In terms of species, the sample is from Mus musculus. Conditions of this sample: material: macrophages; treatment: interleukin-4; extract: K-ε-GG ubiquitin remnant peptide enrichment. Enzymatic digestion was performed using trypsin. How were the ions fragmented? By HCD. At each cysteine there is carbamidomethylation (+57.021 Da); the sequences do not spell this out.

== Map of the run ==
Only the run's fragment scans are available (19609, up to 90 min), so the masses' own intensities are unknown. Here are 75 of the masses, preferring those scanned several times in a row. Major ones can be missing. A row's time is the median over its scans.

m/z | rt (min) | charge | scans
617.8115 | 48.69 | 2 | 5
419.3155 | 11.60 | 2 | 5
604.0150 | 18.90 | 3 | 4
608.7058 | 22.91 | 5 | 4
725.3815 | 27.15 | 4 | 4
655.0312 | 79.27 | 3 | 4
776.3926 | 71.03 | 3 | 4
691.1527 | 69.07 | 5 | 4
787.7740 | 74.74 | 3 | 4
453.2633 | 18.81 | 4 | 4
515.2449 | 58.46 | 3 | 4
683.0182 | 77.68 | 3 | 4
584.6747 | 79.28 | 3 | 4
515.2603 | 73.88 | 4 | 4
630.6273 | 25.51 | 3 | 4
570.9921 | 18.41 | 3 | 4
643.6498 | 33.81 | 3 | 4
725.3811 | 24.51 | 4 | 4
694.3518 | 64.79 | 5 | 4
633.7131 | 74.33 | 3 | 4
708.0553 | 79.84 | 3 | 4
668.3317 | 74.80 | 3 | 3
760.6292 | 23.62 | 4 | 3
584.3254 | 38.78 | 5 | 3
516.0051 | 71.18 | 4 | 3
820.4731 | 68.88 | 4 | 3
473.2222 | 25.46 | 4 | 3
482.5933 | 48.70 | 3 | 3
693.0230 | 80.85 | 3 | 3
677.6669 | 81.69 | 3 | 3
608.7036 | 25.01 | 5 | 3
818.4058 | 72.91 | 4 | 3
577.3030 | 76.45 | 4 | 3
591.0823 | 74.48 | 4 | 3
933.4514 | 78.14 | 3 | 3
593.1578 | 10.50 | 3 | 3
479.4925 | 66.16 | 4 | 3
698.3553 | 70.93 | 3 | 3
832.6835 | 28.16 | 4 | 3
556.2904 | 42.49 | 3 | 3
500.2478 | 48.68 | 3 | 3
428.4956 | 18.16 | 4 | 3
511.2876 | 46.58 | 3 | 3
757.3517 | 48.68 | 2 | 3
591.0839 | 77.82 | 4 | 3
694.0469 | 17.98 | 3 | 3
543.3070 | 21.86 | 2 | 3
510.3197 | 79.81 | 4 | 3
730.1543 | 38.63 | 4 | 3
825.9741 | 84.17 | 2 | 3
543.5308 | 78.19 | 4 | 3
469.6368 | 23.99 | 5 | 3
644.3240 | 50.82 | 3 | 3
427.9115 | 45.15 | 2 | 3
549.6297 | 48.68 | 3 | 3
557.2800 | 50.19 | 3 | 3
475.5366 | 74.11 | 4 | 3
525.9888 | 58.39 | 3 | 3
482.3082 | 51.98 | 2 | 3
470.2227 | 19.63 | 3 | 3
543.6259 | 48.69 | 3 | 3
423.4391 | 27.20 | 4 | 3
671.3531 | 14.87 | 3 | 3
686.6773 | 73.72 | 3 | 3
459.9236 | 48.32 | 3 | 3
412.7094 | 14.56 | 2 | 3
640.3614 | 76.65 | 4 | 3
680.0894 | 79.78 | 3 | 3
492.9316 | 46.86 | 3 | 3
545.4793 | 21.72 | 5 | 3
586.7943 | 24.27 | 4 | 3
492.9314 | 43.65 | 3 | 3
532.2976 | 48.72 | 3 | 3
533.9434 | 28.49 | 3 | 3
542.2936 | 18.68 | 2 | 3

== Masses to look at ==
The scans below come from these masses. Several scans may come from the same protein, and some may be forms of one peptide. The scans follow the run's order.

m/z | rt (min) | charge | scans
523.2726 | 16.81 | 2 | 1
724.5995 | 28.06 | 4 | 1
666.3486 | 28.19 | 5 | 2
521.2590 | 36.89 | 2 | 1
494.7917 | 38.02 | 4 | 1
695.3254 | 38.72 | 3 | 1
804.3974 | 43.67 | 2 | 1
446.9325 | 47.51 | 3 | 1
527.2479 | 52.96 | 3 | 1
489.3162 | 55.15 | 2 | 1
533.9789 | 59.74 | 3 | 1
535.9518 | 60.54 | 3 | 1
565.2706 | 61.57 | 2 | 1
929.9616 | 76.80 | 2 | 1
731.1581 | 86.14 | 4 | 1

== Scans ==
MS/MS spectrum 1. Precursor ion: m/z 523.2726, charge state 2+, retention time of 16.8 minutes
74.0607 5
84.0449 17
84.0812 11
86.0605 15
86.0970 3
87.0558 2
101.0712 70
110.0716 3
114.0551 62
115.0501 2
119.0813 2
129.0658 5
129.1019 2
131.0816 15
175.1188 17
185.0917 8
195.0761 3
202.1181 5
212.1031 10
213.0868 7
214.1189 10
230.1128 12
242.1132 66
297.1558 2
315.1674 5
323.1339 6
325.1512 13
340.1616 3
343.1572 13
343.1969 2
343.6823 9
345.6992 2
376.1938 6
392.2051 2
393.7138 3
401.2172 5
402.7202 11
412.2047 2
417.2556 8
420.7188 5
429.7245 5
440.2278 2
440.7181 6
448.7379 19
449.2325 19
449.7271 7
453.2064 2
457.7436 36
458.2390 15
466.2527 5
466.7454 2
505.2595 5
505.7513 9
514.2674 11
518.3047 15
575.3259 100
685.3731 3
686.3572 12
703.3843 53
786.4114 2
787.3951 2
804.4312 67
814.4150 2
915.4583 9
Top candidate: [Acetyl]-AQTQGTK[GG]R - confident, 99%
Peak annotations: y4 (575.3259), immonium Q (101.0712), y6 (804.4312), b2 (242.1132), b1 (114.0551), y5 (703.3843), y7-18(2+) (457.7436), y1 (175.1188), immonium Q-17 (84.0449), a1 (86.0605), y7-17(2+) (458.2390), y3 (518.3047), b3 (343.1572), b3-18 (325.1512), y5-17 (686.3572), internal QT (230.1128), precursor-18(2+) (514.2674), y6(2+) (402.7202), internal QT-18 (212.1031), a2 (214.1189), y5-17(2+) (343.6823), y7-17 (915.4583), y2 (417.2556), immonium T (74.0607), internal QT-28 (202.1181), a3 (315.1674), internal GTK[GG] (401.2172), y5-18 (685.3731), y6-18(2+) (393.7138), b4-18 (453.2064), y7(2+) (466.7454)

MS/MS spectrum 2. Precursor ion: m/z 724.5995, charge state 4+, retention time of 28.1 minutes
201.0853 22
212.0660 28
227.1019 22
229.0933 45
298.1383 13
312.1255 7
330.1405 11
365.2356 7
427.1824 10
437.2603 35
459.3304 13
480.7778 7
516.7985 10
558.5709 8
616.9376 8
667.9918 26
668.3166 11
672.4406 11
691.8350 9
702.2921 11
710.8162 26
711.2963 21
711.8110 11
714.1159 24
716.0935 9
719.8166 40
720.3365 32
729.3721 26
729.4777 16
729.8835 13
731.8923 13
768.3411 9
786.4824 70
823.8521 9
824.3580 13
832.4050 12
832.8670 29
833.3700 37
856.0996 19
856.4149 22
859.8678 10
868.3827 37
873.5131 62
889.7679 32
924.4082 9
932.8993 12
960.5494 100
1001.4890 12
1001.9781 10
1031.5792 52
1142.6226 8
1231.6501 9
Top candidate: NNTAK[GG]NHPGSDTSPEAEASSGGGGVALKK - confident, 99%
Peak annotations: y11 (960.5494), y9 (786.4824), y10 (873.5131), y12 (1031.5792), b2 (229.0933), b13(2+) (719.8166), b16(2+) (868.3827), b15(2+)+i (833.3700), y10(2+) (437.2603), precursor-17(4+) (720.3365), y27(3+) (889.7679), b15(2+) (832.8670), b2-17 (212.0660), y16(2+) (729.3721), b13-18(2+) (710.8162), y22(3+) (667.9918), internal PE (227.1019), internal EA (201.0853), b13-17(2+) (711.2963), y26(3+) (856.0996), internal PEA (298.1383), b15-17(2+) (824.3580), y4 (459.3304), y25(3+) (832.4050), b17(2+) (932.8993), y22(2+) (1001.4890), y7 (672.4406), b3 (330.1405), internal PEAE (427.1824), b16-17(2+) (859.8678), y14 (1231.6501), b15-18(2+) (823.8521), b14(2+) (768.3411), y13-18 (1142.6226), b3-18 (312.1255), y11(2+) (480.7778), y8(2+) (365.2356)

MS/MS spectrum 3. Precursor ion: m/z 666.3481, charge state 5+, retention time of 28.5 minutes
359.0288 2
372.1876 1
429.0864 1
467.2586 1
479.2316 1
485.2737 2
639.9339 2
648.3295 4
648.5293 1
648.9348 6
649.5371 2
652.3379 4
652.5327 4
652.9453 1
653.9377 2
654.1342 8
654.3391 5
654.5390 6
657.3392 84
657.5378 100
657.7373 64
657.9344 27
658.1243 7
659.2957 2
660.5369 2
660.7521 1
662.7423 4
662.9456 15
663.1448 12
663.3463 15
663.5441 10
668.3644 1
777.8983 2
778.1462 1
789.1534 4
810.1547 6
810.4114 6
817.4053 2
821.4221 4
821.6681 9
Top candidate: not identified

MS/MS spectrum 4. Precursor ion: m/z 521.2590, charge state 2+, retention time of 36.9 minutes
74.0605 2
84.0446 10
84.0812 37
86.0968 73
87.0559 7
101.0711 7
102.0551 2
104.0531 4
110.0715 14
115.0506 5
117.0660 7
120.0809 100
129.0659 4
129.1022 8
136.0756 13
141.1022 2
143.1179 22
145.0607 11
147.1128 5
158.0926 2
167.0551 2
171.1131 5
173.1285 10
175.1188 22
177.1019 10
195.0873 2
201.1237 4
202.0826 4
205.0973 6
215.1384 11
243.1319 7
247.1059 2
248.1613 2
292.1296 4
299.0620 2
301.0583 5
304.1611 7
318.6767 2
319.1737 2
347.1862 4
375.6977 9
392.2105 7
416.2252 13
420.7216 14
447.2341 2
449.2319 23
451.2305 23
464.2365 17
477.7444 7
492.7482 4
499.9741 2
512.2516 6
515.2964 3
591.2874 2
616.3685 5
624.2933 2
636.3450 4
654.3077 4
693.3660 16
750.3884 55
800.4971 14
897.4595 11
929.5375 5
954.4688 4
Top candidate: SGFGK[GG]FER - confident, 99%
Peak annotations: immonium F (120.0809), y5 (750.3884), y6(2+) (449.2319), y3 (451.2305), y1 (175.1188), y4 (693.3660), y6 (897.4595), b2 (145.0607), internal GF-28 (177.1019), immonium E-18 (84.0446), y5(2+) (375.6977), y2 (304.1611), a2 (117.0660), y7(2+) (477.7444), internal GF (205.0973), precursor-18(2+) (512.2516), y4(2+) (347.1862), b3 (292.1296), b5 (591.2874), immonium E (102.0551), y1-17 (158.0926), internal FGK[GG] (447.2341)

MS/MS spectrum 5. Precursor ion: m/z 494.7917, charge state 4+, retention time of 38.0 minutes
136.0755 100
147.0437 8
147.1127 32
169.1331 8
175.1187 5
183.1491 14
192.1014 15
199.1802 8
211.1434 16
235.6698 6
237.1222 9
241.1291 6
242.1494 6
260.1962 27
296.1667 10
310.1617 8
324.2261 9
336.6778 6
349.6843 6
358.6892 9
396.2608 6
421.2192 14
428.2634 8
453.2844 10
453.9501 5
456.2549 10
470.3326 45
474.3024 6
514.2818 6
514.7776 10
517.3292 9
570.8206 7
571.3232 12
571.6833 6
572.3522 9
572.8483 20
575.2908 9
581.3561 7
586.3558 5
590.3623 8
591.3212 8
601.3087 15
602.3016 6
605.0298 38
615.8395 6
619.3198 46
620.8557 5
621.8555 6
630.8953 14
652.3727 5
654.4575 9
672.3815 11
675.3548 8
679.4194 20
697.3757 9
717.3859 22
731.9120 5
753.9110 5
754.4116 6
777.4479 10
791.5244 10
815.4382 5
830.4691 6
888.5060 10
Top candidate: YTRPTPVQK[GG]HAIPIIK - confident, 99%
Peak annotations: immonium Y (136.0755), b5 (619.3198), y4 (470.3326), y15(3+) (605.0298), y1 (147.1127), y2 (260.1962), y9-17(2+) (572.8483), y11(2+) (679.4194), internal IP (211.1434), b5-18 (601.3087), internal IP-28 (183.1491), b3 (421.2192), y10(2+) (630.8953), y11(3+) (453.2844), internal TRPT (456.2549), b11(2+) (697.3757), y6 (654.4575), a2 (237.1222), b6(2+) (358.6892), internal IPI (324.2261), y8(2+) (517.3292), b5(2+) (310.1617), a5 (591.3212), y9(2+) (581.3561), b12(2+)+i (754.4116), y7(2+) (396.2608), b6-18(2+) (349.6843), y4(2+) (235.6698), b12(2+) (753.9110), b7 (815.4382)

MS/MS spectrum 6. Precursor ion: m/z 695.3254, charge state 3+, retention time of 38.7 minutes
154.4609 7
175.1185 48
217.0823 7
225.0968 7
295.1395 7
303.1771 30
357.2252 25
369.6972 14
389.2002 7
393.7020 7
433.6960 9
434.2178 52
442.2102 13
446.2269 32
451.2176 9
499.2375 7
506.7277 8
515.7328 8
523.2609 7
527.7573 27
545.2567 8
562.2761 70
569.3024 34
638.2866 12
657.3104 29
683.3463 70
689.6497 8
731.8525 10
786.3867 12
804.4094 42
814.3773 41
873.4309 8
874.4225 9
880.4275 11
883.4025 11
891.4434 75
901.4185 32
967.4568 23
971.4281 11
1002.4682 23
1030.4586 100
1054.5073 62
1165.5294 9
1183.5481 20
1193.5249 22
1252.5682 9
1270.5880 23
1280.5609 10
Top candidate: SIRPDNMSEYSK[GG]QMQR - confident, 99%
Peak annotations: b9 (1030.4586), y6 (891.4434), b6 (683.3463), y4 (562.2761), y7 (1054.5073), y3 (434.2178), y1 (175.1185), y5 (804.4094), b7 (814.3773), b5 (569.3024), b8 (901.4185), y6(2+) (446.2269), y2 (303.1771), y7(2+) (527.7573), b3 (357.2252), a9 (1002.4682), y9 (1270.5880), b10 (1193.5249), y8 (1183.5481), b8-18(2+) (442.2102), a7 (786.3867), b8-18 (883.4025), b11 (1280.5609), y9-18 (1252.5682), y8-18 (1165.5294), b8(2+) (451.2176), y6-17 (874.4225), b9-18(2+) (506.7277), precursor-17(3+) (689.6497), y6-18 (873.4309), b9(2+) (515.7328), internal SE (217.0823)

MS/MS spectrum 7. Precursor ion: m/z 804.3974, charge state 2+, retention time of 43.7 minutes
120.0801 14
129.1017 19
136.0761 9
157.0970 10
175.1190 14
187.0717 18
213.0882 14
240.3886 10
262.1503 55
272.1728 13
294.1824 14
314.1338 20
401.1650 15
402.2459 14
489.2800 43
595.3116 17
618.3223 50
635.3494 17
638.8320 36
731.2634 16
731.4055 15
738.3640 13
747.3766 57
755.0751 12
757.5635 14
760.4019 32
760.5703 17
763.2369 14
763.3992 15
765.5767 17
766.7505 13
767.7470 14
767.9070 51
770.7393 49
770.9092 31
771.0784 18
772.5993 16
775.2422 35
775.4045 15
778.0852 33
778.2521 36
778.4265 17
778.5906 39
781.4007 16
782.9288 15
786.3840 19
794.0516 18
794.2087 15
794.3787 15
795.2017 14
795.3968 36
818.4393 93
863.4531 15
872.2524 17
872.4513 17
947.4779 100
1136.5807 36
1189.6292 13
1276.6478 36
Top candidate: [Acetyl]-STTSK[GG]ESLESNLR - confident, 99%
Peak annotations: y8 (947.4779), y7 (818.4393), y5 (618.3223), y4 (489.2800), precursor-18(2+) (795.3968), y10 (1276.6478), y10(2+) (638.8320), b3-18 (314.1338), y9(2+) (595.3116), y6 (731.4055), b4-18 (401.1650), y3 (402.2459), y1 (175.1190), b2-18 (213.0882), y9 (1189.6292)

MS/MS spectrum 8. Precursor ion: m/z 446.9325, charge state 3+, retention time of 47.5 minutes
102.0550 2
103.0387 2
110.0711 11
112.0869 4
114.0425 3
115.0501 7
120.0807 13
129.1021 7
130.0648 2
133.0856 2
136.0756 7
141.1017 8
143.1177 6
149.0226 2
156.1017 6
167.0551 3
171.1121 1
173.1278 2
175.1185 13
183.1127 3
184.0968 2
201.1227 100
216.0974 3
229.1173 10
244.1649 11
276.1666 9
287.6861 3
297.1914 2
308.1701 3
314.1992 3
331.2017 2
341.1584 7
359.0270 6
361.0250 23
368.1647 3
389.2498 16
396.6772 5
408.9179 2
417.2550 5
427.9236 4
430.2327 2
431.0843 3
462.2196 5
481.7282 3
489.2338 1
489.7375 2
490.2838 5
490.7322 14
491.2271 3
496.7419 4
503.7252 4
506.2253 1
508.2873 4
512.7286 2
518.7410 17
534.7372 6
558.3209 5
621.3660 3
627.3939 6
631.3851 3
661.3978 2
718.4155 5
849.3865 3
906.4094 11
Top candidate: GLHTVLSK[GG]LTR - confident, 99%
Peak annotations: y3 (389.2498), y1 (175.1185), immonium H (110.0711), y2 (276.1666), a2 (143.1177), y5 (718.4155), b5 (508.2873), y10(3+) (427.9236), immonium R-17 (112.0869), b3 (308.1701), y4 (631.3851), b6 (621.3660), b2 (171.1121)

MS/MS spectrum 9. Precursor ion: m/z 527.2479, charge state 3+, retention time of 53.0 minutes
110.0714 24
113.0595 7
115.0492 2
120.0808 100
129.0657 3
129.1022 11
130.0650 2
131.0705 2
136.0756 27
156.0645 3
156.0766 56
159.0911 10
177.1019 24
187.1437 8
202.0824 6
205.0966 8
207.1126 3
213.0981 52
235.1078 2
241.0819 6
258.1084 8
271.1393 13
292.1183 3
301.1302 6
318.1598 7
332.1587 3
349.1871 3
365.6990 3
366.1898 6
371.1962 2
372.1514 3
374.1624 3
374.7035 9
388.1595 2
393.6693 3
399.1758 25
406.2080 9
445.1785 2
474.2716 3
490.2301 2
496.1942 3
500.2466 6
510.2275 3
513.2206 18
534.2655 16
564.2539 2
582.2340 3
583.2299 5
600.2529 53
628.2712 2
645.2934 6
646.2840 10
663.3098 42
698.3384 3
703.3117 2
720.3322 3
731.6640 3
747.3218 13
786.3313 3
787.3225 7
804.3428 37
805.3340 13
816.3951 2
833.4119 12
Top candidate: YK[GG]QEIGFSNWGH - confident, 99%
Peak annotations: immonium F (120.0808), y1 (156.0766), y5 (600.2529), y2 (213.0981), b4 (663.3098), y7 (804.3428), immonium Y (136.0756), y3 (399.1758), immonium H (110.0714), internal GF-28 (177.1019), y4 (513.2206), b3 (534.2655), y6 (747.3218), b6 (833.4119), b4-17 (646.2840), immonium W (159.0911), b2 (406.2080), internal QE (258.1084), internal GF (205.0966), y7-17 (787.3225), internal SN (202.0824), internal K[GG]QE (500.2466), b4-18 (645.2934), internal NW (301.1302), y5-17 (583.2299), internal FS-28 (207.1126), y5-17(2+) (292.1183), b4(2+) (332.1587), y7-18 (786.3313), y7-18(2+) (393.6693), y4-17 (496.1942), y6(2+) (374.1624), internal FS (235.1078), b6-17 (816.3951), internal SNW (388.1595)

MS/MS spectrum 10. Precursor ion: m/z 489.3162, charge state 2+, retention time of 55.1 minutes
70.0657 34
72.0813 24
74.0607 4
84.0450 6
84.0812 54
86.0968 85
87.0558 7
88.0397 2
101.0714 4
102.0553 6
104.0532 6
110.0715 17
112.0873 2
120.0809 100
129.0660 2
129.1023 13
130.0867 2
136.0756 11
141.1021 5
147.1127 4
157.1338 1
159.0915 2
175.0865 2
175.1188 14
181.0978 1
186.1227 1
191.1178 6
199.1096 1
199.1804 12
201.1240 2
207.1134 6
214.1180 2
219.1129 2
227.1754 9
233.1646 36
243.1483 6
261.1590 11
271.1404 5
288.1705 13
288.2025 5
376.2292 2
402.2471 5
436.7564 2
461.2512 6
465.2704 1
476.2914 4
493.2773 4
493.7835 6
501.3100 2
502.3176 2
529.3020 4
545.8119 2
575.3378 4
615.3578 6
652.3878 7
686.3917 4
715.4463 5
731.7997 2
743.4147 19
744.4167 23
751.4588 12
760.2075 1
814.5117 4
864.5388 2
Top candidate: ILVLHLNR - tentative, 60% / something unlisted - tentative, 40%
Peak annotations: immonium L/I (86.0968), immonium V (72.0813), immonium H (110.0715), y1 (175.1188), a2 (199.1804), y6 (751.4588), b2 (227.1754), immonium N (87.0558), y5 (652.3878), y3 (402.2471), y6(2+) (376.2292), y7 (864.5388), immonium R-17 (112.0873)

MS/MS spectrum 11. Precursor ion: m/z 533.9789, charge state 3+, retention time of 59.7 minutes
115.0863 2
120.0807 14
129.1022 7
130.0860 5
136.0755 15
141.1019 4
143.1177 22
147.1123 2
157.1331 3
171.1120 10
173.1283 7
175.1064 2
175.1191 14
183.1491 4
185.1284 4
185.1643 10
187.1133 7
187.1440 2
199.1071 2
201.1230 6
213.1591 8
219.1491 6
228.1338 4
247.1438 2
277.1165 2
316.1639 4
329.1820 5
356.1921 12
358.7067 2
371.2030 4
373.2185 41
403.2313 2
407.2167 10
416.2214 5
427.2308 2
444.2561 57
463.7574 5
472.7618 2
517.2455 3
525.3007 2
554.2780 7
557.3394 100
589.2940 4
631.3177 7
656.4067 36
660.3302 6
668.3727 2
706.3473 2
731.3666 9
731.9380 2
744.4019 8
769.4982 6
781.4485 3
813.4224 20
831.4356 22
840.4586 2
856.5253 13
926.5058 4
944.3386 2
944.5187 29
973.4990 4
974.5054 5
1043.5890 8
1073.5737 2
Top candidate: K[GG]QYPISLVLAPTR - confident, 99%
Peak annotations: y5 (557.3394), y4 (444.2561), y3 (373.2185), y6 (656.4067), b7 (944.5187), b6 (831.4356), b6-18 (813.4224), immonium Y (136.0755), y1 (175.1191), y8 (856.5253), y3-17 (356.1921), internal PT-28 (171.1120), b6-18(2+) (407.2167), internal LV-28 (185.1643), b5 (744.4019), b8 (1043.5890), internal LV (213.1591), y3(2+) (187.1133), internal IS-28 (173.1283), b4 (631.3177), y7 (769.4982), internal IS (201.1230), b6(2+) (416.2214), b7-18(2+) (463.7574), b2 (371.2030), b4(2+) (316.1639), b7-18 (926.5058), internal LA (185.1284), internal LA-28 (157.1331), b3-17 (517.2455), y4-17 (427.2308), internal PT (199.1071), b7(2+) (472.7618)

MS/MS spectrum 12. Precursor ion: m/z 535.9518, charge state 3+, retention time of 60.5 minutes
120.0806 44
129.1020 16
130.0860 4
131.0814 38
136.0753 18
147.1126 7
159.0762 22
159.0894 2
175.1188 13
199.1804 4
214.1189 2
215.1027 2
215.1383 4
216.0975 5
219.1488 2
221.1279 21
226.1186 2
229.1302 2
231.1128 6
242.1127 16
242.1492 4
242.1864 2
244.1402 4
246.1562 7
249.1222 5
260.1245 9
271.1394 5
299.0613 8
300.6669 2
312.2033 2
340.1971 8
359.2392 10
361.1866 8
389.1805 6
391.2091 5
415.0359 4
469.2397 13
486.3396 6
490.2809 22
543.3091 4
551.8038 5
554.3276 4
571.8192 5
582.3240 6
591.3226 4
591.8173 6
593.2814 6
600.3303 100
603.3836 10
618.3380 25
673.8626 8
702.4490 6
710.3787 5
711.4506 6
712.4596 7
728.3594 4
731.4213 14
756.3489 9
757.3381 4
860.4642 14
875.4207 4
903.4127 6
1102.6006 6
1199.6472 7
Top candidate: SATFPK[GG]EIQMLAR - confident, 99%
Peak annotations: y9(2+) (600.3303), immonium F (120.0806), a2 (131.0814), y5 (618.3380), b2 (159.0762), y4 (490.2809), internal TF-28 (221.1279), b3-18 (242.1127), y7 (860.4642), y6 (731.4213), internal PK[GG]E (469.2397), y1 (175.1188), y3 (359.2392), b3 (260.1245), internal PK[GG] (340.1971), y10(2+) (673.8626), y2 (246.1562), y9 (1199.6472), y8 (1102.6006), b4-18 (389.1805), y9-17(2+) (591.8173), internal TF-18 (231.1128), internal PK[GG]EI (582.3240), internal PK[GG]EIQ (710.3787), y8(2+) (551.8038), internal TF (249.1222), y9-18(2+) (591.3226), b7 (875.4207), internal IQ (242.1492), internal PK[GG]-28 (312.2033), y2-17 (229.1302)

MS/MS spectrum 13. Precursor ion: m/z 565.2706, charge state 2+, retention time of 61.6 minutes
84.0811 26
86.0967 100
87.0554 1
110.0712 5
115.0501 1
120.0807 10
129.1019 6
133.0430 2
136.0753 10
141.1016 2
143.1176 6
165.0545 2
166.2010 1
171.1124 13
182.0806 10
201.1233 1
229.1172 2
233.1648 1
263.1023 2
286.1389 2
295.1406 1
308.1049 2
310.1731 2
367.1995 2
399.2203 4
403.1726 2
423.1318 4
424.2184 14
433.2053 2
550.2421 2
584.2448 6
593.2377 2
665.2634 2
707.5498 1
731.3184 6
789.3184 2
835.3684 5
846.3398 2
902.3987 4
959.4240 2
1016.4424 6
Top candidate: IGLDFCK[GG]Y - confident, 99%
Peak annotations: immonium L/I (86.0967), y2 (424.2184), b2 (171.1124), immonium Y (136.0753), y1 (182.0806), immonium F (120.0807), y3 (584.2448), y4 (731.3184), y7 (1016.4424), a2 (143.1176), b4 (399.2203), internal DFC (423.1318), y6 (959.4240), internal FCK[GG] (550.2421), internal FC (308.1049), internal CK[GG] (403.1726), internal GLDF (433.2053), y5 (846.3398), internal DFCK[GG] (665.2634), immonium C(cam) (133.0430), internal GLD (286.1389), internal LD (229.1172), internal DF (263.1023), internal LD-28 (201.1233)

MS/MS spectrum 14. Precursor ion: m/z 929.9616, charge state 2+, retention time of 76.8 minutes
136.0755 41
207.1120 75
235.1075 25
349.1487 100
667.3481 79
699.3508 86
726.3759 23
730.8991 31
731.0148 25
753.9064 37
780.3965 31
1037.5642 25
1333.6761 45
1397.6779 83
Top candidate: SFNLPM[Oxidation]LM[Oxidation]LGGGGYTIR - leaning, 80% / something unlisted - doubtful, 20%
Peak annotations: b3 (349.1487), y13(2+) (699.3508), y13 (1397.6779), y13-64(2+) (667.3481), a2 (207.1120), immonium Y (136.0755), y8 (780.3965), b2 (235.1075)

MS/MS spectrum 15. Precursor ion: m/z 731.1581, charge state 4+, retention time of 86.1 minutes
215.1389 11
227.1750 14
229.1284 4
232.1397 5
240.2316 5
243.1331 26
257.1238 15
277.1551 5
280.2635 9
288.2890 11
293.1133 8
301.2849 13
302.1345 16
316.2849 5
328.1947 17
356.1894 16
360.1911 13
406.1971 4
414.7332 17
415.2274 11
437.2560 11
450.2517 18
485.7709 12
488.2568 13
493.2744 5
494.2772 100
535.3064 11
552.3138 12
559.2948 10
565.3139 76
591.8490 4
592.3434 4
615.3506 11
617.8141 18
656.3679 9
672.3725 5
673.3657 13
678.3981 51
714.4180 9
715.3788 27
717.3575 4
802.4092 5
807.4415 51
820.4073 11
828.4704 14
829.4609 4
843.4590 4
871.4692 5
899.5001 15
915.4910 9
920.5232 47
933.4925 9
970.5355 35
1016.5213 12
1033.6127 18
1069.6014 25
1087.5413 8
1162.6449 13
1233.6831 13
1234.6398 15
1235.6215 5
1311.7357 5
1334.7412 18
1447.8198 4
Top candidate: no confident match
Several fragments fit a peptide of similar m/z: VGAGAPVYLAAVLEYLTAEILELAGNAAR, 4+, precursor 729.65. Ions: y5 (488.2568), b7 (552.3138), y6 (559.2948), b8 (715.3788), b10 (899.5001), b11 (970.5355), b12 (1069.6014), b14 (1311.7357)

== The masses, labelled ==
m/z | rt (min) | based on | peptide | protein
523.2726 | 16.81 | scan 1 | [Acetyl]-AQTQGTK[GG]R | Hdac1
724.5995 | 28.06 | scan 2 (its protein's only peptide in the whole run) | NNTAK[GG]NHPGSDTSPEAEASSGGGGVALKK | Slc7a8 (rests on one peptide)
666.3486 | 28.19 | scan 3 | unknown | -
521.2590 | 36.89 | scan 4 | SGFGK[GG]FER | Ddx3x (or a close relative)
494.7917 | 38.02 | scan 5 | YTRPTPVQK[GG]HAIPIIK | Ddx3x (or a close relative)
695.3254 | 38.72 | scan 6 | SIRPDNMSEYSK[GG]QMQR | Hdac1 (or a close relative)
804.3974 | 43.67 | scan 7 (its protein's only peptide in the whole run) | [Acetyl]-STTSK[GG]ESLESNLR | a variant or close relative of Ifit2 (rests on one peptide)
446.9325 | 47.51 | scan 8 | GLHTVLSK[GG]LTR | Mid1ip1
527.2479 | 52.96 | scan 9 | YK[GG]QEIGFSNWGH | Mid1ip1
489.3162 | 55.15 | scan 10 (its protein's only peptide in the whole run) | ILVLHLNR (uncertain) | Usp21, if the peptide is right (rests on one peptide)
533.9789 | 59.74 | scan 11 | K[GG]QYPISLVLAPTR | Ddx3x (or a close relative)
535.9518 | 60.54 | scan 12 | SATFPK[GG]EIQMLAR | Ddx3x (or a close relative)
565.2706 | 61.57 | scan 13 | IGLDFCK[GG]Y | Ddx3x (or a close relative)
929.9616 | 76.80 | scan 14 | SFNLPM[Oxidation]LM[Oxidation]LGGGGYTIR (uncertain) | Hdac1, if the peptide is right
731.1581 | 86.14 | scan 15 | unknown | -

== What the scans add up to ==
- Scans 1 and 6: 2 peptides of Histone deacetylase 1 (Hdac1, O09106). These scans cover residues 2-9 and 78-93 of its 482 residues. 1 of the peptides could also come from a close relative. Scan 14 may belong here too.
- Scans 4, 5, 11, 12 and 13: 5 peptides of ATP-dependent RNA helicase DDX3X (Ddx3x, Q62167). These scans cover residues 114-121, 200-215, 264-276, 336-343 and 382-394 of its 662 residues. Each could also come from a close relative.
- Scans 8 and 9: 2 peptides of Mid1-interacting protein 1 (Mid1ip1, Q9CQ20). These scans cover residues 152-162 and 171-182 of its 182 residues.